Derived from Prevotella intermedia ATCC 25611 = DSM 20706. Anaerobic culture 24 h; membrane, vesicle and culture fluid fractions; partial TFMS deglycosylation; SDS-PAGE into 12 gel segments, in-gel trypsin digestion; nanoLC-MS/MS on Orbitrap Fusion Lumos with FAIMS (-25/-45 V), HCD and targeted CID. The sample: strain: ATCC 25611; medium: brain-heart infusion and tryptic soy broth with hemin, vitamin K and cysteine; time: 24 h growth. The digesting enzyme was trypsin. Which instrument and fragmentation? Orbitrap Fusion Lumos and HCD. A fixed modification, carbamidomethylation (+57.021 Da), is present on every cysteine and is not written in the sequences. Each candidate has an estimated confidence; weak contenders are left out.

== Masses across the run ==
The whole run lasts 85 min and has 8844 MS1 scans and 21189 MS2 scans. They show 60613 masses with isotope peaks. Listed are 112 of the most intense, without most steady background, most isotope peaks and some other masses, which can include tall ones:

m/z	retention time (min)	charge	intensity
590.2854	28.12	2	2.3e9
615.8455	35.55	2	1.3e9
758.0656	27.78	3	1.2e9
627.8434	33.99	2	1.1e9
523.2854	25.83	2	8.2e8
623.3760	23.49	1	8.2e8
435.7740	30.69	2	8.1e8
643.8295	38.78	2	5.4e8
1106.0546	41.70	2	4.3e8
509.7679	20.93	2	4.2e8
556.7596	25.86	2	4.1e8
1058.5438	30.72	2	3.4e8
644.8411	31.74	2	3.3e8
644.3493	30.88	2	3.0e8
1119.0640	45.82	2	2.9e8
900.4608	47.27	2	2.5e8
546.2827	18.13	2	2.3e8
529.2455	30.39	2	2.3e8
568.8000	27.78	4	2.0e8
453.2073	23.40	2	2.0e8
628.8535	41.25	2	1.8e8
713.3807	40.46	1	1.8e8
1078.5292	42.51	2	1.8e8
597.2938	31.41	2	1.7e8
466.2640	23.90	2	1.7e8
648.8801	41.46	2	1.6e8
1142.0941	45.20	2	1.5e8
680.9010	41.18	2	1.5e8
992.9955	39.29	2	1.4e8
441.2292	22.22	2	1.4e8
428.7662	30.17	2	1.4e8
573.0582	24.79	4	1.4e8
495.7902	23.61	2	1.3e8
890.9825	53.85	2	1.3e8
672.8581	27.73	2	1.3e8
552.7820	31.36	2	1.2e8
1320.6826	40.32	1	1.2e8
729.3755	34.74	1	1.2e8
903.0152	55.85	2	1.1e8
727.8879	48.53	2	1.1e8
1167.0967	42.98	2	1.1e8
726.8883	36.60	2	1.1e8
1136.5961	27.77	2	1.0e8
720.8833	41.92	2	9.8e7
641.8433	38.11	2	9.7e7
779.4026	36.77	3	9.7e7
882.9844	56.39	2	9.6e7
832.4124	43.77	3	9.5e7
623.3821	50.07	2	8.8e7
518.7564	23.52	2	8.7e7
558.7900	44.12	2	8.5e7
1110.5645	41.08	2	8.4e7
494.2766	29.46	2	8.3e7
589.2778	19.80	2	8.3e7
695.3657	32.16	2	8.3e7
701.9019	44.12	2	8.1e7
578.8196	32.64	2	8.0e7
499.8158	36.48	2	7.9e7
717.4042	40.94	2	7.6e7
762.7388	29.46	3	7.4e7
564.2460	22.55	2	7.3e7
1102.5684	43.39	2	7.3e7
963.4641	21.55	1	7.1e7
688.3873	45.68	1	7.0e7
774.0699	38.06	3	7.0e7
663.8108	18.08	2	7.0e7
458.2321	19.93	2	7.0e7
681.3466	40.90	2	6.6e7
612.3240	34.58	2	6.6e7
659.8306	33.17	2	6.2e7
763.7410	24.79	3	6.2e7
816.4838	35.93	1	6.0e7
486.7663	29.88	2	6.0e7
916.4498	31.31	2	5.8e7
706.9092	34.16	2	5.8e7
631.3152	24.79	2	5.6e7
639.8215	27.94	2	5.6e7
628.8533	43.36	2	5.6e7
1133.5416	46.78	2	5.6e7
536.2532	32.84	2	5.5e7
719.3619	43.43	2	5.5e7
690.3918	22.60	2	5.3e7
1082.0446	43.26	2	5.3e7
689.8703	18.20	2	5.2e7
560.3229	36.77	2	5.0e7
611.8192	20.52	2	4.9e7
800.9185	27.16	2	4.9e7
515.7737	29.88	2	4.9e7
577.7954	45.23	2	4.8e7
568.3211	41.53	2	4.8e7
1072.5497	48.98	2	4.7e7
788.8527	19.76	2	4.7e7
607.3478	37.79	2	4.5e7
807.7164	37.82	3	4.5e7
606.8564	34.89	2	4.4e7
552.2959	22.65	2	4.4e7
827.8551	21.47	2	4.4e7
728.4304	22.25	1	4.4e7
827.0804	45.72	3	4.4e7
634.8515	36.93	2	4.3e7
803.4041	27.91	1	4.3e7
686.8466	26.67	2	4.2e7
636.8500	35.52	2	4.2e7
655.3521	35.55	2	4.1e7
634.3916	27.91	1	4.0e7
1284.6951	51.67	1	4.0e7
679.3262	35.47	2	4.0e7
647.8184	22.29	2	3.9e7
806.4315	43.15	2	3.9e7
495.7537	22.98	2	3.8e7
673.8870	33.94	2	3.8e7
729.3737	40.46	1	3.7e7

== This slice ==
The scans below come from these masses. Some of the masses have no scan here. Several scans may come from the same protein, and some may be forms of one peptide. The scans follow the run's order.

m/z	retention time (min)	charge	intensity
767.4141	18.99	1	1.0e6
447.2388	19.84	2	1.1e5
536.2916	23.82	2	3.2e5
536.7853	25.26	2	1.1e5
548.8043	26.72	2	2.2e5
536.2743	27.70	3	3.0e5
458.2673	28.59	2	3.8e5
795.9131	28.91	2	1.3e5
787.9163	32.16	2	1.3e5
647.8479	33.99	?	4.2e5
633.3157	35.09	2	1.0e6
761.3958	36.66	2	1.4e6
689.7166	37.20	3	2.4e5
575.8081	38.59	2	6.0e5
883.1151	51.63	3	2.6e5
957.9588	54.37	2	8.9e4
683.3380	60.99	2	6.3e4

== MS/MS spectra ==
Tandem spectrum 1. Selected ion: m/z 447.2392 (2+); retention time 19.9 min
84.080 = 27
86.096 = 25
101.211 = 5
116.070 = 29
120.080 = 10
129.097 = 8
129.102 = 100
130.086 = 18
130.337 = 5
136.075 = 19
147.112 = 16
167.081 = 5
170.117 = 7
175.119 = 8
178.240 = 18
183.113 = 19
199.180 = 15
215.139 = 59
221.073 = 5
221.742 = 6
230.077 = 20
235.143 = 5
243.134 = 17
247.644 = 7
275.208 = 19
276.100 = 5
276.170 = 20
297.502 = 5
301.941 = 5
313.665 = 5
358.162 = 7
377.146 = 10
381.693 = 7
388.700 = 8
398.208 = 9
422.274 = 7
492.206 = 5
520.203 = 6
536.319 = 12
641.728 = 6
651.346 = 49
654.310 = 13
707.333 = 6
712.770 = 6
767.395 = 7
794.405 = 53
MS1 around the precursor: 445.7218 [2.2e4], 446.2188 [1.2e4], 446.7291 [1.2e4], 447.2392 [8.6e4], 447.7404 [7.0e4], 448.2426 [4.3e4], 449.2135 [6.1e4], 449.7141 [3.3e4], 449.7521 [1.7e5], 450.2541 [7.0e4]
Peptide call: VE(+14.02)DNFKK
Probability: 0.90
Close rivals: none close
Source protein: Acyclic terpene utilization AtuA family protein (CTM53_11660, A0A0H5B911)
Ions assigned:
84.080 = 27 imm(K-17)
86.096 = 25 unknown
101.211 = 5 unknown
116.070 = 29 unknown
120.080 = 10 imm(F)
129.097 = 8 unknown
129.102 = 100 y1-18
130.086 = 18 y1-17
130.337 = 5 unknown
136.075 = 19 unknown
147.112 = 16 y1
167.081 = 5 unknown
170.117 = 7 unknown
175.119 = 8 unknown
178.240 = 18 unknown
183.113 = 19 unknown
199.180 = 15 unknown
215.139 = 59 a2
221.073 = 5 unknown
221.742 = 6 unknown
230.077 = 20 unknown
235.143 = 5 unknown
243.134 = 17 b2
247.644 = 7 unknown
275.208 = 19 y2
276.100 = 5 unknown
276.170 = 20 unknown
297.502 = 5 unknown
301.941 = 5 unknown
313.665 = 5 unknown
358.162 = 7 b3
377.146 = 10 int DNF
381.693 = 7 unknown
388.700 = 8 y6-18(2+)
398.208 = 9 unknown
422.274 = 7 y3
492.206 = 5 unknown
520.203 = 6 int E(+14.02)DNF
536.319 = 12 y4
641.728 = 6 unknown
651.346 = 49 y5
654.310 = 13 unknown
707.333 = 6 unknown
712.770 = 6 unknown
767.395 = 7 unknown
794.405 = 53 y6

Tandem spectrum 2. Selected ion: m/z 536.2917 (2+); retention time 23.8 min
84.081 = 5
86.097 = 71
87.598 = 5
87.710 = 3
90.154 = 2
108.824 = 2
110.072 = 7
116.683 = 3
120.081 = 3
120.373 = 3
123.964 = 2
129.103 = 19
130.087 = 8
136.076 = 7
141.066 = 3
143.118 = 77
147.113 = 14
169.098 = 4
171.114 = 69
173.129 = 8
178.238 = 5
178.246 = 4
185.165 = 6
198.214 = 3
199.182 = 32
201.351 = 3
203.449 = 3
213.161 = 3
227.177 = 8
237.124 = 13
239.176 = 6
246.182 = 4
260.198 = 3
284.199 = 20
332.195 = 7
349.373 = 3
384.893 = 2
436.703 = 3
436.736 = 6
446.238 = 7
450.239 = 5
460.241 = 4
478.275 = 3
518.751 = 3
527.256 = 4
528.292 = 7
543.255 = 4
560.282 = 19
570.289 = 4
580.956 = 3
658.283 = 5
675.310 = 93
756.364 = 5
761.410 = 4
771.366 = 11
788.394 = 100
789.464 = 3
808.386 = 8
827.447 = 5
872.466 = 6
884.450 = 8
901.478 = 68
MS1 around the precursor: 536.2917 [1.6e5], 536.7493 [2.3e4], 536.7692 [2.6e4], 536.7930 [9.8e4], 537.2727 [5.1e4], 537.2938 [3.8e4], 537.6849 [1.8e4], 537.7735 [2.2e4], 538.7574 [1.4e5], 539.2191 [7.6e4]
Peptide call: AVIIDNNGQK
Probability: 0.99
Close rivals: none close
Source protein: TPR domain protein (PIOMA14_II_0627, A0A0S3UNY6)
Ions assigned:
84.081 = 5 imm(K-17)
86.097 = 71 imm(L/I)
87.598 = 5 unknown
87.710 = 3 unknown
90.154 = 2 unknown
108.824 = 2 unknown
110.072 = 7 unknown
116.683 = 3 unknown
120.081 = 3 unknown
120.373 = 3 unknown
123.964 = 2 unknown
129.103 = 19 y1-18
130.087 = 8 y1-17
136.076 = 7 unknown
141.066 = 3 unknown
143.118 = 77 a2
147.113 = 14 y1
169.098 = 4 unknown
171.114 = 69 b2
173.129 = 8 unknown
178.238 = 5 unknown
178.246 = 4 unknown
185.165 = 6 int VI-28
198.214 = 3 unknown
199.182 = 32 int II-28
201.351 = 3 unknown
203.449 = 3 unknown
213.161 = 3 int VI
227.177 = 8 int II
237.124 = 13 unknown
239.176 = 6 unknown
246.182 = 4 unknown
260.198 = 3 unknown
284.199 = 20 b3
332.195 = 7 y3
349.373 = 3 unknown
384.893 = 2 unknown
436.703 = 3 unknown
436.736 = 6 unknown
446.238 = 7 y4
450.239 = 5 unknown
460.241 = 4 unknown
478.275 = 3 unknown
518.751 = 3 unknown
527.256 = 4 unknown
528.292 = 7 unknown
543.255 = 4 y5-17
560.282 = 19 y5
570.289 = 4 unknown
580.956 = 3 unknown
658.283 = 5 y6-17
675.310 = 93 y6
756.364 = 5 unknown
761.410 = 4 unknown
771.366 = 11 y7-17
788.394 = 100 y7
789.464 = 3 unknown
808.386 = 8 unknown
827.447 = 5 unknown
872.466 = 6 unknown
884.450 = 8 y8-17
901.478 = 68 y8

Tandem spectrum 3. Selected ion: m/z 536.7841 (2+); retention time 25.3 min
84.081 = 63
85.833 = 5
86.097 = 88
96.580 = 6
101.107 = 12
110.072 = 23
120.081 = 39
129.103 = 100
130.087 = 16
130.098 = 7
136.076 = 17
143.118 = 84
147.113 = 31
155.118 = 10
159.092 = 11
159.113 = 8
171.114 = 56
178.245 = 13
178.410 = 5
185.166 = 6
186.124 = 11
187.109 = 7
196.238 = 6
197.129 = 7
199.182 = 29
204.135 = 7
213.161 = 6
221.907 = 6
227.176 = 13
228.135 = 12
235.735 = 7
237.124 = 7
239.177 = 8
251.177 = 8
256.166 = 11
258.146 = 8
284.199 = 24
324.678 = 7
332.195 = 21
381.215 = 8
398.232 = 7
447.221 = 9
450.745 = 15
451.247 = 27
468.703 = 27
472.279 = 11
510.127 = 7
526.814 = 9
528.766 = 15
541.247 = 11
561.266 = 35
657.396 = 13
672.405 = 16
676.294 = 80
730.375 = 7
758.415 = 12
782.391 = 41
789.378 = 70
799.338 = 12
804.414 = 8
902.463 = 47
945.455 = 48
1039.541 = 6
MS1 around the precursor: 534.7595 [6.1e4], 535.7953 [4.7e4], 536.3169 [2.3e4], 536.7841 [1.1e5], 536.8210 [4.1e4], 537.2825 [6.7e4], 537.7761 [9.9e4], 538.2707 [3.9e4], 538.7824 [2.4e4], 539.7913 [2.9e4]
Compared with scan 2, the neutral mass is about 0.98 Da heavier. The peaks in common include scan 2's b2, b3, y1 and y3. Moved by the same mass: that scan's y4 to 447.221, y5 to 561.266, y6 to 676.294, y7 to 789.378, y8 to 902.463.
Peptide call: AVIIDNN(+0.98)GQK
Probability: 0.98
Close rivals: none close
Source protein: TPR domain protein (PIOMA14_II_0627, A0A0S3UNY6)
Ions assigned:
84.081 = 63 imm(K-17)
85.833 = 5 unknown
86.097 = 88 imm(L/I)
96.580 = 6 unknown
101.107 = 12 imm(K)
110.072 = 23 unknown
120.081 = 39 unknown
129.103 = 100 y1-18
130.087 = 16 y1-17
130.098 = 7 unknown
136.076 = 17 unknown
143.118 = 84 a2
147.113 = 31 y1
155.118 = 10 unknown
159.092 = 11 unknown
159.113 = 8 unknown
171.114 = 56 b2
178.245 = 13 unknown
178.410 = 5 unknown
185.166 = 6 int VI-28
186.124 = 11 unknown
187.109 = 7 unknown
196.238 = 6 unknown
197.129 = 7 unknown
199.182 = 29 int II-28
204.135 = 7 unknown
213.161 = 6 int VI
221.907 = 6 unknown
227.176 = 13 int II
228.135 = 12 unknown
235.735 = 7 unknown
237.124 = 7 unknown
239.177 = 8 unknown
251.177 = 8 unknown
256.166 = 11 unknown
258.146 = 8 y2-17
284.199 = 24 b3
324.678 = 7 unknown
332.195 = 21 y3
381.215 = 8 unknown
398.232 = 7 unknown
447.221 = 9 y4
450.745 = 15 unknown
451.247 = 27 unknown
468.703 = 27 unknown
472.279 = 11 unknown
510.127 = 7 unknown
526.814 = 9 unknown
528.766 = 15 unknown
541.247 = 11 unknown
561.266 = 35 y5
657.396 = 13 unknown
672.405 = 16 unknown
676.294 = 80 y6
730.375 = 7 unknown
758.415 = 12 unknown
782.391 = 41 unknown
789.378 = 70 y7
799.338 = 12 unknown
804.414 = 8 unknown
902.463 = 47 y8
945.455 = 48 unknown
1039.541 = 6 unknown

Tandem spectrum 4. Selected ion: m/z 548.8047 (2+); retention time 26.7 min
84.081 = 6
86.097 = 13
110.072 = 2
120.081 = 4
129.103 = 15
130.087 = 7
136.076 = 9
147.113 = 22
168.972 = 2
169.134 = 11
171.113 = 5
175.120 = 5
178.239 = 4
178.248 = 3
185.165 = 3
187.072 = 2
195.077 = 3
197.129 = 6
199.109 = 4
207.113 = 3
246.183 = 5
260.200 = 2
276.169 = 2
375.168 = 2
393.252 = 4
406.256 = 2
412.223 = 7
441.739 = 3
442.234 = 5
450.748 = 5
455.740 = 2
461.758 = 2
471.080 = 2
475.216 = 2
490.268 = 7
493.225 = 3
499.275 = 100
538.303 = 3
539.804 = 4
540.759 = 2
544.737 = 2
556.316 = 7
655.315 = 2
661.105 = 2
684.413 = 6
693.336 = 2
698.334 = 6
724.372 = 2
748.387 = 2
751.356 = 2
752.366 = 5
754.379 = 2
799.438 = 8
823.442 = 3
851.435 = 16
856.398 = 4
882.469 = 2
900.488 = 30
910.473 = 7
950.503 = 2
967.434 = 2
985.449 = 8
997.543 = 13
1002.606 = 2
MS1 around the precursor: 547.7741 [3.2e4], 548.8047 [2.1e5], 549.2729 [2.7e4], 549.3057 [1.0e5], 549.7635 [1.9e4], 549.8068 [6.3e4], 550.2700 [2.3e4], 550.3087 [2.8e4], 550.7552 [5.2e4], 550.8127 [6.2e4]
Peptide call: VPTDKYFVK
Probability: 0.99
Close rivals: none close
Source protein: Acyclic terpene utilization AtuA family protein (CTM53_11660, A0A0H5B911)
Ions assigned:
84.081 = 6 imm(K-17)
86.097 = 13 unknown
110.072 = 2 unknown
120.081 = 4 imm(F)
129.103 = 15 y1-18
130.087 = 7 y1-17
136.076 = 9 imm(Y)
147.113 = 22 y1
168.972 = 2 unknown
169.134 = 11 a2
171.113 = 5 int PT-28
175.120 = 5 unknown
178.239 = 4 unknown
178.248 = 3 unknown
185.165 = 3 unknown
187.072 = 2 unknown
195.077 = 3 unknown
197.129 = 6 b2
199.109 = 4 int PT
207.113 = 3 unknown
246.183 = 5 y2
260.200 = 2 unknown
276.169 = 2 unknown
375.168 = 2 unknown
393.252 = 4 y3
406.256 = 2 unknown
412.223 = 7 unknown
441.739 = 3 y7-18(2+)
442.234 = 5 y7-17(2+)
450.748 = 5 y7(2+)
455.740 = 2 unknown
461.758 = 2 unknown
471.080 = 2 unknown
475.216 = 2 unknown
490.268 = 7 y8-18(2+)
493.225 = 3 unknown
499.275 = 100 y8(2+)
538.303 = 3 y4-18
539.804 = 4 precursor-18(2+)
540.759 = 2 unknown
544.737 = 2 unknown
556.316 = 7 y4
655.315 = 2 unknown
661.105 = 2 unknown
684.413 = 6 y5
693.336 = 2 unknown
698.334 = 6 unknown
724.372 = 2 unknown
748.387 = 2 unknown
751.356 = 2 unknown
752.366 = 5 int PTDKYF
754.379 = 2 unknown
799.438 = 8 y6
823.442 = 3 a7
851.435 = 16 b7
856.398 = 4 unknown
882.469 = 2 y7-18
900.488 = 30 y7
910.473 = 7 unknown
950.503 = 2 b8
967.434 = 2 unknown
985.449 = 8 unknown
997.543 = 13 y8
1002.606 = 2 unknown

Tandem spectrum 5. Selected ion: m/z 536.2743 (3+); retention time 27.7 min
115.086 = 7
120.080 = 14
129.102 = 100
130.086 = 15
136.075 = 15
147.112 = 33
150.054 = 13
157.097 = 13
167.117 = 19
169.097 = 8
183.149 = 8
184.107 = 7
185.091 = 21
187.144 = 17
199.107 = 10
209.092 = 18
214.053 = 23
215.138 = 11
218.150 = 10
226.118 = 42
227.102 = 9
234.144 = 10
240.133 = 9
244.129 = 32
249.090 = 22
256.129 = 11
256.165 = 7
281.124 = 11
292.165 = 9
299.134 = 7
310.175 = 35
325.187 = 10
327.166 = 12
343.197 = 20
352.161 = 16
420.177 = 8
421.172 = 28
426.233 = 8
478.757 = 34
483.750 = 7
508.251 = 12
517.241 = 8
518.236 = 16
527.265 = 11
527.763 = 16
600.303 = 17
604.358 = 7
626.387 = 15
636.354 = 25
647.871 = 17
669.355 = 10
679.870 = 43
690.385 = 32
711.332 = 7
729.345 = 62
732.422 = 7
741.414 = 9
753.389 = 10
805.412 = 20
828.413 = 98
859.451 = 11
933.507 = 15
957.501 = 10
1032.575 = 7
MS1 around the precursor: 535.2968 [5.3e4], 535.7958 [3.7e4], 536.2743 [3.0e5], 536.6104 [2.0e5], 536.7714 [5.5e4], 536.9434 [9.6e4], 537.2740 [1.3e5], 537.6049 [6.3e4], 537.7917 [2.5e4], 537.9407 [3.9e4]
Peptide call: TM(+15.99)SPAAVKDPVM(+15.99)ISK
Probability: 0.99
Close rivals: none close
Source protein: Acyclic terpene utilization AtuA family protein (CTM53_11660, A0A0H5B911)
Ions assigned:
115.086 = 7 unknown
120.080 = 14 unknown
129.102 = 100 y1-18
130.086 = 15 y1-17
136.075 = 15 unknown
147.112 = 33 y1
150.054 = 13 unknown
157.097 = 13 unknown
167.117 = 19 unknown
169.097 = 8 unknown
183.149 = 8 unknown
184.107 = 7 unknown
185.091 = 21 b2-64
187.144 = 17 unknown
199.107 = 10 unknown
209.092 = 18 unknown
214.053 = 23 unknown
215.138 = 11 unknown
218.150 = 10 unknown
226.118 = 42 unknown
227.102 = 9 unknown
234.144 = 10 y2
240.133 = 9 unknown
244.129 = 32 unknown
249.090 = 22 b2
256.129 = 11 unknown
256.165 = 7 unknown
281.124 = 11 unknown
292.165 = 9 unknown
299.134 = 7 unknown
310.175 = 35 unknown
325.187 = 10 unknown
327.166 = 12 unknown
343.197 = 20 unknown
352.161 = 16 unknown
420.177 = 8 unknown
421.172 = 28 unknown
426.233 = 8 unknown
478.757 = 34 unknown
483.750 = 7 unknown
508.251 = 12 unknown
517.241 = 8 unknown
518.236 = 16 unknown
527.265 = 11 unknown
527.763 = 16 unknown
600.303 = 17 unknown
604.358 = 7 y12-64(2+)
626.387 = 15 y6-64
636.354 = 25 y12(2+)
647.871 = 17 y13-64(2+)
669.355 = 10 unknown
679.870 = 43 y13(2+)
690.385 = 32 y6
711.332 = 7 unknown
729.345 = 62 unknown
732.422 = 7 unknown
741.414 = 9 y7-64
753.389 = 10 y14(2+)
805.412 = 20 y7
828.413 = 98 unknown
859.451 = 11 unknown
933.507 = 15 y8
957.501 = 10 unknown
1032.575 = 7 y9

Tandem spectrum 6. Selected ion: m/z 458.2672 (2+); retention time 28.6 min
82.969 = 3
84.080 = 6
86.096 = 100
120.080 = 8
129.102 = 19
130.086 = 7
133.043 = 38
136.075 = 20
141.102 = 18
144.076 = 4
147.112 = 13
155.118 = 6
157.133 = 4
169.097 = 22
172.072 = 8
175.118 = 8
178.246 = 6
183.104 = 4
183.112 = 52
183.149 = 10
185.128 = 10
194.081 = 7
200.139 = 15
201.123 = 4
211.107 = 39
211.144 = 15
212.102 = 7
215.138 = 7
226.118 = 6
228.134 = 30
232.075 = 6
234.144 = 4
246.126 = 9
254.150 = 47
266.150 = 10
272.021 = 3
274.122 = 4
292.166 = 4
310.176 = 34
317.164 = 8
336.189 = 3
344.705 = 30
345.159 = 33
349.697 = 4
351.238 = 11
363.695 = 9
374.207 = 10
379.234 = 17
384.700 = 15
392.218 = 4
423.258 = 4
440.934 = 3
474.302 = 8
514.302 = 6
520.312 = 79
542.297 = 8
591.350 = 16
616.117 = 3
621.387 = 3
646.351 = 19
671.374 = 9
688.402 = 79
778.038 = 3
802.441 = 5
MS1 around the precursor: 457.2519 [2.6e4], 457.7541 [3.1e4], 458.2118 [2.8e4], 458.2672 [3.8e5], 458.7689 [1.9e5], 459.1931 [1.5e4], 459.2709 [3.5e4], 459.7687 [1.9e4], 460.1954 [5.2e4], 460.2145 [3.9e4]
Peptide call: LNPAPIYK
Probability: 0.99
Close rivals: none close
Source protein: TPR domain protein (PIOMA14_II_0627, A0A0S3UNY6)
Ions assigned:
82.969 = 3 unknown
84.080 = 6 imm(K-17)
86.096 = 100 imm(L/I)
120.080 = 8 unknown
129.102 = 19 y1-18
130.086 = 7 y1-17
133.043 = 38 unknown
136.075 = 20 imm(Y)
141.102 = 18 int PA-28
144.076 = 4 unknown
147.112 = 13 y1
155.118 = 6 unknown
157.133 = 4 unknown
169.097 = 22 int PA
172.072 = 8 unknown
175.118 = 8 unknown
178.246 = 6 unknown
183.104 = 4 unknown
183.112 = 52 unknown
183.149 = 10 int PI-28
185.128 = 10 unknown
194.081 = 7 unknown
200.139 = 15 a2
201.123 = 4 unknown
211.107 = 39 b2-17
211.144 = 15 int PI
212.102 = 7 int NP
215.138 = 7 unknown
226.118 = 6 unknown
228.134 = 30 b2
232.075 = 6 unknown
234.144 = 4 unknown
246.126 = 9 unknown
254.150 = 47 unknown
266.150 = 10 int PAP
272.021 = 3 unknown
274.122 = 4 unknown
292.166 = 4 y2-18
310.176 = 34 y2
317.164 = 8 unknown
336.189 = 3 y6-17(2+)
344.705 = 30 y6(2+)
345.159 = 33 unknown
349.697 = 4 unknown
351.238 = 11 unknown
363.695 = 9 unknown
374.207 = 10 int PIY
379.234 = 17 int PAPI
384.700 = 15 unknown
392.218 = 4 unknown
423.258 = 4 y3
440.934 = 3 unknown
474.302 = 8 unknown
514.302 = 6 unknown
520.312 = 79 y4
542.297 = 8 int PAPIY
591.350 = 16 y5
616.117 = 3 unknown
621.387 = 3 unknown
646.351 = 19 unknown
671.374 = 9 y6-17
688.402 = 79 y6
778.038 = 3 unknown
802.441 = 5 y7

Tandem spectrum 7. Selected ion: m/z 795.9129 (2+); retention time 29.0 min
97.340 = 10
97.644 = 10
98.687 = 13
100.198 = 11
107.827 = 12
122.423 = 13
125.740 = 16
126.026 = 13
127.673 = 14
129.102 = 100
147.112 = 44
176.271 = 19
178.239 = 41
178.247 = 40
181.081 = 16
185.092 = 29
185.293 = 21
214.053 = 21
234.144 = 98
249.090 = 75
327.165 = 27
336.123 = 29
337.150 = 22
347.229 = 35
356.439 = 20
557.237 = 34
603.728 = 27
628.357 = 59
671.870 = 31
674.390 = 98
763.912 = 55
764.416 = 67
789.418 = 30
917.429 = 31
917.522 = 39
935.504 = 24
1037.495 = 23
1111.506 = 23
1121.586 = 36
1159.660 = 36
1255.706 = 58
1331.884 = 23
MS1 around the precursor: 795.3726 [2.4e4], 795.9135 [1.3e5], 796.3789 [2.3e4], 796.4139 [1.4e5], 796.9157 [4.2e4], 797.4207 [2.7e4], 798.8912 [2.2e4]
Relative to scan 5, this peptide measures about 15.99 Da lighter. Shared peaks include that scan's b2, y1 and y2. Moved by the same mass, divided by the ion's charge: scan 5's y6 to 674.390, y7 to 789.418, y12(2+) to 628.357, y13(2+) to 671.870.
Peptide call: TM(+15.99)SPAAVKDPVMISK
Probability: 0.99
Close rivals: none close
Source protein: Acyclic terpene utilization AtuA family protein (CTM53_11660, A0A0H5B911)
Ions assigned:
97.340 = 10 unknown
97.644 = 10 unknown
98.687 = 13 unknown
100.198 = 11 unknown
107.827 = 12 unknown
122.423 = 13 unknown
125.740 = 16 unknown
126.026 = 13 unknown
127.673 = 14 unknown
129.102 = 100 y1-18
147.112 = 44 y1
176.271 = 19 unknown
178.239 = 41 unknown
178.247 = 40 unknown
181.081 = 16 unknown
185.092 = 29 b2-64
185.293 = 21 unknown
214.053 = 21 unknown
234.144 = 98 y2
249.090 = 75 b2
327.165 = 27 int SPAA
336.123 = 29 b3
337.150 = 22 unknown
347.229 = 35 y3
356.439 = 20 unknown
557.237 = 34 b6-18
603.728 = 27 unknown
628.357 = 59 y12(2+)
671.870 = 31 y13(2+)
674.390 = 98 y6
763.912 = 55 precursor-64(2+)
764.416 = 67 precursor-64(2+) M+1
789.418 = 30 y7
917.429 = 31 unknown
917.522 = 39 unknown
935.504 = 24 unknown
1037.495 = 23 unknown
1111.506 = 23 unknown
1121.586 = 36 unknown
1159.660 = 36 unknown
1255.706 = 58 y12
1331.884 = 23 unknown

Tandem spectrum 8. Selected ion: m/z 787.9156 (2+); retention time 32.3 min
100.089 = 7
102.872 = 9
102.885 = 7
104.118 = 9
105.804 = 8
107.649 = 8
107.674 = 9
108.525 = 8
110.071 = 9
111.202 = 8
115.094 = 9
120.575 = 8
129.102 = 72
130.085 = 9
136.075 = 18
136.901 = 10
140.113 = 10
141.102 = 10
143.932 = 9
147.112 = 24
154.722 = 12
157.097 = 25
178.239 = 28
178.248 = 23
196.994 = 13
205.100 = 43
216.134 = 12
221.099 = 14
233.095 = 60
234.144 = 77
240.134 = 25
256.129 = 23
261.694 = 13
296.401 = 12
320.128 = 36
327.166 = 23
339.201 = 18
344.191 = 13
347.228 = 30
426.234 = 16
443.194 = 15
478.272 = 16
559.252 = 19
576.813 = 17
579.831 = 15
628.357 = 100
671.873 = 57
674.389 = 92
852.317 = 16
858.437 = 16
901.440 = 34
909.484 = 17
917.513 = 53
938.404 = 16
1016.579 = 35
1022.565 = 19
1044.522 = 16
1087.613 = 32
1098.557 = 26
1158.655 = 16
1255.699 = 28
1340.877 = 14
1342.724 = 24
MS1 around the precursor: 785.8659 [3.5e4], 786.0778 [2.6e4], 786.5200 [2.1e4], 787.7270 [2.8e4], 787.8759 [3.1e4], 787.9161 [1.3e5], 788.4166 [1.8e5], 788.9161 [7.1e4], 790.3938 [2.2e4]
Against scan 7, the neutral mass is about 15.99 Da lighter. The peaks in common include scan 7's y1, y2, y3, y6, y12, y12(2+) and y13(2+). Moved by the same mass: that scan's b2 to 233.095, b3 to 320.128.
Peptide call: TMSPAAVKDPVMISK
Probability: 0.99
Close rivals: none close
Source protein: Acyclic terpene utilization AtuA family protein (CTM53_11660, A0A0H5B911)
Ions assigned:
100.089 = 7 unknown
102.872 = 9 unknown
102.885 = 7 unknown
104.118 = 9 unknown
105.804 = 8 unknown
107.649 = 8 unknown
107.674 = 9 unknown
108.525 = 8 unknown
110.071 = 9 unknown
111.202 = 8 unknown
115.094 = 9 unknown
120.575 = 8 unknown
129.102 = 72 y1-18
130.085 = 9 y1-17
136.075 = 18 unknown
136.901 = 10 unknown
140.113 = 10 unknown
141.102 = 10 unknown
143.932 = 9 unknown
147.112 = 24 y1
154.722 = 12 unknown
157.097 = 25 unknown
178.239 = 28 unknown
178.248 = 23 unknown
196.994 = 13 unknown
205.100 = 43 a2
216.134 = 12 y2-18
221.099 = 14 unknown
233.095 = 60 b2
234.144 = 77 y2
240.134 = 25 int PAA
256.129 = 23 int SPA
261.694 = 13 unknown
296.401 = 12 unknown
320.128 = 36 b3
327.166 = 23 int SPAA
339.201 = 18 int PAAV
344.191 = 13 unknown
347.228 = 30 y3
426.234 = 16 unknown
443.194 = 15 int DPVM
478.272 = 16 y4
559.252 = 19 b6
576.813 = 17 unknown
579.831 = 15 y11(2+)
628.357 = 100 y12(2+)
671.873 = 57 y13(2+)
674.389 = 92 y6
852.317 = 16 unknown
858.437 = 16 unknown
901.440 = 34 b9
909.484 = 17 unknown
917.513 = 53 y8
938.404 = 16 unknown
1016.579 = 35 y9
1022.565 = 19 unknown
1044.522 = 16 unknown
1087.613 = 32 y10
1098.557 = 26 unknown
1158.655 = 16 y11
1255.699 = 28 y12
1340.877 = 14 unknown
1342.724 = 24 y13

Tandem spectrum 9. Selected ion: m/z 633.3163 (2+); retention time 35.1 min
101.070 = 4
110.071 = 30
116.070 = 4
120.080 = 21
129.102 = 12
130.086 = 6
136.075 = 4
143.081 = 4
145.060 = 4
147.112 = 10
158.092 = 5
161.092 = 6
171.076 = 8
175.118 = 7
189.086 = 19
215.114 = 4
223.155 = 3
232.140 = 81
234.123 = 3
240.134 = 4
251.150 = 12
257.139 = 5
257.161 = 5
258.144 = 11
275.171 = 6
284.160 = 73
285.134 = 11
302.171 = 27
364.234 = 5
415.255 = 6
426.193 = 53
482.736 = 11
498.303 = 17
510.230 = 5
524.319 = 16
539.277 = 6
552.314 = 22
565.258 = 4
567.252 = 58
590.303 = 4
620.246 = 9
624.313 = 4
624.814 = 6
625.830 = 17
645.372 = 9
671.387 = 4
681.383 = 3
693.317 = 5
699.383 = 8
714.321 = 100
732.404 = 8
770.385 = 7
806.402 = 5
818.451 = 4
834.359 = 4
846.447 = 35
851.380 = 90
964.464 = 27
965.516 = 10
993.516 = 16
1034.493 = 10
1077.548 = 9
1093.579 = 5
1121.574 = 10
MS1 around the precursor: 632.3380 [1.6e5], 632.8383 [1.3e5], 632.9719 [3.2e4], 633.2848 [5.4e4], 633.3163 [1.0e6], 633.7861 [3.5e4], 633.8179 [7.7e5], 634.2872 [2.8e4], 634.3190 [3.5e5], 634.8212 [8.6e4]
Peptide call: STLLHFGYDGR
Probability: 0.99
Close rivals: none close
Source protein: Acyclic terpene utilization AtuA family protein (CTM53_11660, A0A0H5B911)
Ions assigned:
101.070 = 4 unknown
110.071 = 30 imm(H)
116.070 = 4 unknown
120.080 = 21 imm(F)
129.102 = 12 unknown
130.086 = 6 unknown
136.075 = 4 imm(Y)
143.081 = 4 unknown
145.060 = 4 unknown
147.112 = 10 unknown
158.092 = 5 y1-17
161.092 = 6 a2
171.076 = 8 b2-18
175.118 = 7 y1
189.086 = 19 b2
215.114 = 4 y2-17
223.155 = 3 int LH-28
232.140 = 81 y2
234.123 = 3 unknown
240.134 = 4 unknown
251.150 = 12 int LH
257.139 = 5 int HF-28
257.161 = 5 unknown
258.144 = 11 unknown
275.171 = 6 unknown
284.160 = 73 b3-18
285.134 = 11 int HF
302.171 = 27 b3
364.234 = 5 int LLH
415.255 = 6 b4
426.193 = 53 y7(2+)
482.736 = 11 y8(2+)
498.303 = 17 unknown
510.230 = 5 y4
524.319 = 16 a5
539.277 = 6 y9(2+)
552.314 = 22 b5
565.258 = 4 unknown
567.252 = 58 y5
590.303 = 4 unknown
620.246 = 9 unknown
624.313 = 4 precursor-18(2+)
624.814 = 6 precursor-18(2+) M+1
625.830 = 17 unknown
645.372 = 9 unknown
671.387 = 4 a6
681.383 = 3 unknown
693.317 = 5 unknown
699.383 = 8 b6
714.321 = 100 y6
732.404 = 8 unknown
770.385 = 7 unknown
806.402 = 5 unknown
818.451 = 4 unknown
834.359 = 4 y7-17
846.447 = 35 unknown
851.380 = 90 y7
964.464 = 27 y8
965.516 = 10 unknown
993.516 = 16 unknown
1034.493 = 10 b9
1077.548 = 9 y9
1093.579 = 5 unknown
1121.574 = 10 unknown

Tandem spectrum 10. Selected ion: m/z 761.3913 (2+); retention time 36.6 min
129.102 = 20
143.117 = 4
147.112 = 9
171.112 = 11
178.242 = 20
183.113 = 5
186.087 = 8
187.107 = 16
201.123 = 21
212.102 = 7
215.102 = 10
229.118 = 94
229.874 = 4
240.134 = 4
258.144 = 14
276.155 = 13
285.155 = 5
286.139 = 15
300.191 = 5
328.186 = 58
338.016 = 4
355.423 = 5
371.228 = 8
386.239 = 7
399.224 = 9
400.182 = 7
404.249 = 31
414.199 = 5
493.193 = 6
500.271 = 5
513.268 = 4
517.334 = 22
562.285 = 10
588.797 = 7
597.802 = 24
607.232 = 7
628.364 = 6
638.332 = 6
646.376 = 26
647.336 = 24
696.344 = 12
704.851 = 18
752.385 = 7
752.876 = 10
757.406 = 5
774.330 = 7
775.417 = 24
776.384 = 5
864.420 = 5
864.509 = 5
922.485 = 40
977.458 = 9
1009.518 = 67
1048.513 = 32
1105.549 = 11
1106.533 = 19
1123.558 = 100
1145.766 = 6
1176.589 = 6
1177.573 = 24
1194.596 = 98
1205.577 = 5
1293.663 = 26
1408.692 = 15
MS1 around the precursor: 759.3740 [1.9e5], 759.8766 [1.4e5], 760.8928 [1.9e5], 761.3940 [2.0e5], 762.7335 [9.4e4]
Peptide call: IDVANSFEELKEK
Probability: 0.99
Close rivals: none close
Source protein: Cytokinin riboside 5'-monophosphate phosphoribohydrolase (CUB97_04195, A0A2M8M8J3)
Ions assigned:
129.102 = 20 y1-18
143.117 = 4 int VA-28
147.112 = 9 y1
171.112 = 11 int VA
178.242 = 20 unknown
183.113 = 5 unknown
186.087 = 8 int AN
187.107 = 16 int DV-28
201.123 = 21 a2
212.102 = 7 unknown
215.102 = 10 int DV
229.118 = 94 b2
229.874 = 4 unknown
240.134 = 4 unknown
258.144 = 14 y2-18
276.155 = 13 y2
285.155 = 5 int VAN
286.139 = 15 int DVA
300.191 = 5 a3
328.186 = 58 b3
338.016 = 4 unknown
355.423 = 5 unknown
371.228 = 8 a4
386.239 = 7 y3-18
399.224 = 9 b4
400.182 = 7 int DVAN
404.249 = 31 y3
414.199 = 5 unknown
493.193 = 6 int SFEE
500.271 = 5 int EELK
513.268 = 4 b5
517.334 = 22 y4
562.285 = 10 y9(2+)
588.797 = 7 y10-18(2+)
597.802 = 24 y10(2+)
607.232 = 7 unknown
628.364 = 6 y5-18
638.332 = 6 y11-18(2+)
646.376 = 26 y5
647.336 = 24 y11(2+)
696.344 = 12 unknown
704.851 = 18 y12(2+)
752.385 = 7 precursor-18(2+)
752.876 = 10 precursor-17(2+)
757.406 = 5 y6-18
774.330 = 7 unknown
775.417 = 24 y6
776.384 = 5 unknown
864.420 = 5 unknown
864.509 = 5 unknown
922.485 = 40 y7
977.458 = 9 unknown
1009.518 = 67 y8
1048.513 = 32 unknown
1105.549 = 11 y9-18
1106.533 = 19 y9-17
1123.558 = 100 y9
1145.766 = 6 unknown
1176.589 = 6 y10-18
1177.573 = 24 y10-17
1194.596 = 98 y10
1205.577 = 5 unknown
1293.663 = 26 y11
1408.692 = 15 y12

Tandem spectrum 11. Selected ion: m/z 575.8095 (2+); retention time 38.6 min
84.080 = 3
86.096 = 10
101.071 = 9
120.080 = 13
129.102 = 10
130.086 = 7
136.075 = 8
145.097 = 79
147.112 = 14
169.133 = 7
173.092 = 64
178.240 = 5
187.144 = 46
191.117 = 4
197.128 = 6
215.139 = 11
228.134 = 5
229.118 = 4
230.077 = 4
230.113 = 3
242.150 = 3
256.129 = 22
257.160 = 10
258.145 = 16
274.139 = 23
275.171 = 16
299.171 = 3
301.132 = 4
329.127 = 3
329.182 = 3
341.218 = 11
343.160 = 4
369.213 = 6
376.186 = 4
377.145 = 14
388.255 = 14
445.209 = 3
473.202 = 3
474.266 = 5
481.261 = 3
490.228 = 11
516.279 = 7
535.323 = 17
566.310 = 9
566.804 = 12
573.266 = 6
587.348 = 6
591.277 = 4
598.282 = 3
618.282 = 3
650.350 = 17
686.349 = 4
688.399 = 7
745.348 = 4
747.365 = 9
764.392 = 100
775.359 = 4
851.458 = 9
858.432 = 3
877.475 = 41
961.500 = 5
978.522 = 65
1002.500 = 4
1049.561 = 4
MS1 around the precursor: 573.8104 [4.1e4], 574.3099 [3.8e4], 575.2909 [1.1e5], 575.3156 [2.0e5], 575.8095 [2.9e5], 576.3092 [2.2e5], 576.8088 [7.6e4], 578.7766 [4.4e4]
Peptide call: TATINDFLQK
Probability: 0.99
Close rivals: none close
Source protein: TPR domain protein (PIOMA14_II_0627, A0A0S3UNY6)
Ions assigned:
84.080 = 3 imm(K-17)
86.096 = 10 imm(L/I)
101.071 = 9 imm(Q)
120.080 = 13 imm(F)
129.102 = 10 y1-18
130.086 = 7 y1-17
136.075 = 8 unknown
145.097 = 79 a2
147.112 = 14 y1
169.133 = 7 unknown
173.092 = 64 b2
178.240 = 5 unknown
187.144 = 46 int TI-28
191.117 = 4 unknown
197.128 = 6 int TI-18
215.139 = 11 int TI
228.134 = 5 int IN
229.118 = 4 unknown
230.077 = 4 int ND
230.113 = 3 unknown
242.150 = 3 int LQ
256.129 = 22 b3-18
257.160 = 10 y2-18
258.145 = 16 y2-17
274.139 = 23 b3
275.171 = 16 y2
299.171 = 3 unknown
301.132 = 4 unknown
329.127 = 3 unknown
329.182 = 3 int TIN
341.218 = 11 unknown
343.160 = 4 int IND
369.213 = 6 b4-18
376.186 = 4 int DFL
377.145 = 14 int NDF
388.255 = 14 y3
445.209 = 3 unknown
473.202 = 3 unknown
474.266 = 5 unknown
481.261 = 3 unknown
490.228 = 11 int INDF
516.279 = 7 y9-18(2+)
535.323 = 17 y4
566.310 = 9 unknown
566.804 = 12 precursor-18(2+)
573.266 = 6 unknown
587.348 = 6 unknown
591.277 = 4 unknown
598.282 = 3 b6-18
618.282 = 3 unknown
650.350 = 17 y5
686.349 = 4 unknown
688.399 = 7 unknown
745.348 = 4 b7-18
747.365 = 9 y6-17
764.392 = 100 y6
775.359 = 4 unknown
851.458 = 9 unknown
858.432 = 3 b8-18
877.475 = 41 y7
961.500 = 5 y8-17
978.522 = 65 y8
1002.500 = 4 unknown
1049.561 = 4 y9

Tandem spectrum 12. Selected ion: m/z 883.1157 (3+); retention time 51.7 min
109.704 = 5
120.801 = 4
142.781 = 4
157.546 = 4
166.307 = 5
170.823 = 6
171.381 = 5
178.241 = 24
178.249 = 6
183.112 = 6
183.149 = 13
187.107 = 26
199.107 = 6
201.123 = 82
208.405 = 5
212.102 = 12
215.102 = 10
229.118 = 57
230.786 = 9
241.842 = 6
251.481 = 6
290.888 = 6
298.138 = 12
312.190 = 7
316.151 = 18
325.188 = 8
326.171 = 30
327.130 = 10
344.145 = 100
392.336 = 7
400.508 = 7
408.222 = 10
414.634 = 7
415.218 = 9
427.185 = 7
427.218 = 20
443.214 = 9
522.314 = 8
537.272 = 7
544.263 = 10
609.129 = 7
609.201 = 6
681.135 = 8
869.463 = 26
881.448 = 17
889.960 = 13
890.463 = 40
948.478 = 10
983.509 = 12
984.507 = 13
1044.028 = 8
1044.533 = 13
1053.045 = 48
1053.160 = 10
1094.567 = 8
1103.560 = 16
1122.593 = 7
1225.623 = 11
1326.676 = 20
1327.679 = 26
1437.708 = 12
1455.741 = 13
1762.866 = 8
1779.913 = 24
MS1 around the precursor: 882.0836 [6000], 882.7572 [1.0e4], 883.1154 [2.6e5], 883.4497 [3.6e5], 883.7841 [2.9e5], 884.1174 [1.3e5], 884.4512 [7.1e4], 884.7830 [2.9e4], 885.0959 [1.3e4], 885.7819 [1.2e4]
Peptide call: DLDVTPIDPNLQTEINPNHLFNK
Probability: 0.90
Close rivals: none close
Source protein: RagB/SusD family nutrient uptake outer membrane protein (CUC04_05480, A0A2G9IGJ9)
Ions assigned:
109.704 = 5 unknown
120.801 = 4 unknown
142.781 = 4 unknown
157.546 = 4 unknown
166.307 = 5 unknown
170.823 = 6 unknown
171.381 = 5 unknown
178.241 = 24 unknown
178.249 = 6 unknown
183.112 = 6 unknown
183.149 = 13 unknown
187.107 = 26 int DV-28
199.107 = 6 int TP
201.123 = 82 a2
208.405 = 5 unknown
212.102 = 12 int PN
215.102 = 10 int DV
229.118 = 57 b2
230.786 = 9 unknown
241.842 = 6 unknown
251.481 = 6 unknown
290.888 = 6 unknown
298.138 = 12 unknown
312.190 = 7 int TPI
316.151 = 18 a3
325.188 = 8 int PNL
326.171 = 30 int PID
327.130 = 10 int DPN
344.145 = 100 b3
392.336 = 7 unknown
400.508 = 7 unknown
408.222 = 10 y3
414.634 = 7 unknown
415.218 = 9 a4
427.185 = 7 unknown
427.218 = 20 int TPID
443.214 = 9 b4
522.314 = 8 unknown
537.272 = 7 unknown
544.263 = 10 b5
609.129 = 7 unknown
609.201 = 6 unknown
681.135 = 8 unknown
869.463 = 26 y7
881.448 = 17 y15-17(2+)
889.960 = 13 y15(2+)
890.463 = 40 unknown
948.478 = 10 b9-18
983.509 = 12 y8
984.507 = 13 y8 M+1
1044.028 = 8 y18-17(2+)
1044.533 = 13 y18-17(2+) M+1
1053.045 = 48 unknown
1053.160 = 10 unknown
1094.567 = 8 y19-17(2+)
1103.560 = 16 unknown
1122.593 = 7 unknown
1225.623 = 11 y10
1326.676 = 20 y11
1327.679 = 26 y11 M+1
1437.708 = 12 y12-17
1455.741 = 13 unknown
1762.866 = 8 unknown
1779.913 = 24 unknown

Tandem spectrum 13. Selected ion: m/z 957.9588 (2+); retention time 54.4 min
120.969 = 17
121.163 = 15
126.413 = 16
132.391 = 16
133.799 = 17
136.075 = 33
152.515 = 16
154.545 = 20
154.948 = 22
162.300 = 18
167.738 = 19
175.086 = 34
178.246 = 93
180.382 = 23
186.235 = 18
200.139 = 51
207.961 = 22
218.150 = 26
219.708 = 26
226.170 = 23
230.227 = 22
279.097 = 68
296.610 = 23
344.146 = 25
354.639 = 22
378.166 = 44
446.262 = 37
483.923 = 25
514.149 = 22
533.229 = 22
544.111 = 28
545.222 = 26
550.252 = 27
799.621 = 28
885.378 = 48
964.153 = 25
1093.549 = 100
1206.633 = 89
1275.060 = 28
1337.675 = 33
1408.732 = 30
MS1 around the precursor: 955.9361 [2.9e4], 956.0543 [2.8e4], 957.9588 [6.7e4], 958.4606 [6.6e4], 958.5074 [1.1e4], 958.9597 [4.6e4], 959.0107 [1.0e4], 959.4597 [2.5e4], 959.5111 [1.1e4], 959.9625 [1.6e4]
Peptide call: YDVEAMLGANEIYDLAK
Probability: 0.99
Close rivals: none close
Source protein: TPR domain protein (PIOMA14_II_0627, A0A0S3UNY6)
Ions assigned:
120.969 = 17 unknown
121.163 = 15 unknown
126.413 = 16 unknown
132.391 = 16 unknown
133.799 = 17 unknown
136.075 = 33 imm(Y)
152.515 = 16 unknown
154.545 = 20 unknown
154.948 = 22 unknown
162.300 = 18 unknown
167.738 = 19 unknown
175.086 = 34 unknown
178.246 = 93 unknown
180.382 = 23 unknown
186.235 = 18 unknown
200.139 = 51 y2-18
207.961 = 22 unknown
218.150 = 26 y2
219.708 = 26 unknown
226.170 = 23 unknown
230.227 = 22 unknown
279.097 = 68 b2
296.610 = 23 unknown
344.146 = 25 int DVE
354.639 = 22 unknown
378.166 = 44 b3
446.262 = 37 y4
483.923 = 25 unknown
514.149 = 22 unknown
533.229 = 22 unknown
544.111 = 28 unknown
545.222 = 26 unknown
550.252 = 27 unknown
799.621 = 28 unknown
885.378 = 48 unknown
964.153 = 25 unknown
1093.549 = 100 y10
1206.633 = 89 y11
1275.060 = 28 unknown
1337.675 = 33 y12
1408.732 = 30 unknown

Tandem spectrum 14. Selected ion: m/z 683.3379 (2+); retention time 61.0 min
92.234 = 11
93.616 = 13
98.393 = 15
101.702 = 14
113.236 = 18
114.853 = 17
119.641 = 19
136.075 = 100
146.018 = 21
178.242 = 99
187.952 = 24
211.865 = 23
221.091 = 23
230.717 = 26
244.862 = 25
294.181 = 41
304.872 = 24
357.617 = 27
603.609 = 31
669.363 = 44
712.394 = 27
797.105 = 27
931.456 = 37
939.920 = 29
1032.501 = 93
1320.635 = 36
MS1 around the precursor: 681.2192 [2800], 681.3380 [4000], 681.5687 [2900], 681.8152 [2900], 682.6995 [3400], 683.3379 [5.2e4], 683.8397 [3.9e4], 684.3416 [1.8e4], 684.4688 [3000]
Peptide call: YGITDFFLDFK
Probability: 0.99
Close rivals: none close
Source protein: Acyclic terpene utilization AtuA family protein (CTM53_11660, A0A0H5B911)
Ions assigned:
92.234 = 11 unknown
93.616 = 13 unknown
98.393 = 15 unknown
101.702 = 14 unknown
113.236 = 18 unknown
114.853 = 17 unknown
119.641 = 19 unknown
136.075 = 100 imm(Y)
146.018 = 21 unknown
178.242 = 99 unknown
187.952 = 24 unknown
211.865 = 23 unknown
221.091 = 23 b2
230.717 = 26 unknown
244.862 = 25 unknown
294.181 = 41 y2
304.872 = 24 unknown
357.617 = 27 unknown
603.609 = 31 unknown
669.363 = 44 y5
712.394 = 27 unknown
797.105 = 27 unknown
931.456 = 37 y7
939.920 = 29 unknown
1032.501 = 93 y8
1320.635 = 36 unknown

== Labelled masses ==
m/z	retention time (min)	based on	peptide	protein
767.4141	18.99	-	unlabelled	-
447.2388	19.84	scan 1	VE(+14.02)DNFKK	Acyclic terpene utilization AtuA family protein (A0A0H5B911)
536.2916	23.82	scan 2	AVIIDNNGQK	TPR domain protein (A0A0S3UNY6)
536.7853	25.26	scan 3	AVIIDNN(+0.98)GQK	TPR domain protein (A0A0S3UNY6)
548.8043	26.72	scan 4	VPTDKYFVK	Acyclic terpene utilization AtuA family protein (A0A0H5B911)
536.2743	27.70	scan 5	TM(+15.99)SPAAVKDPVM(+15.99)ISK	Acyclic terpene utilization AtuA family protein (A0A0H5B911)
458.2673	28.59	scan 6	LNPAPIYK	TPR domain protein (A0A0S3UNY6)
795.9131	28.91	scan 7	TM(+15.99)SPAAVKDPVMISK	Acyclic terpene utilization AtuA family protein (A0A0H5B911)
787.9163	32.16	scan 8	TMSPAAVKDPVMISK	Acyclic terpene utilization AtuA family protein (A0A0H5B911)
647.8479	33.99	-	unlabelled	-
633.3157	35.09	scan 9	STLLHFGYDGR	Acyclic terpene utilization AtuA family protein (A0A0H5B911)
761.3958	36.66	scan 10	IDVANSFEELKEK	Cytokinin riboside 5'-monophosphate phosphoribohydrolase (A0A2M8M8J3)
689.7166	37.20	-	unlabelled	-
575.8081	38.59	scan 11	TATINDFLQK	TPR domain protein (A0A0S3UNY6)
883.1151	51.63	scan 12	DLDVTPIDPNLQTEINPNHLFNK	RagB/SusD family nutrient uptake outer membrane protein (A0A2G9IGJ9)
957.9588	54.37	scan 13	YDVEAMLGANEIYDLAK	TPR domain protein (A0A0S3UNY6)
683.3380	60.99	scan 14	YGITDFFLDFK	Acyclic terpene utilization AtuA family protein (A0A0H5B911)

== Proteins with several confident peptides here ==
- Scans 1, 4, 5, 7, 8, 9 and 14: 5 peptides of Acyclic terpene utilization AtuA family protein (CTM53_11660, A0A0H5B911). These scans cover residues 289-297, 308-322, 334-351 and 396-406 of its 458 residues.
- Scans 2, 3, 6, 11 and 13: 4 peptides of TPR domain protein (PIOMA14_II_0627, A0A0S3UNY6). These scans cover residues 75-101, 240-249 and 331-338 of its 555 residues.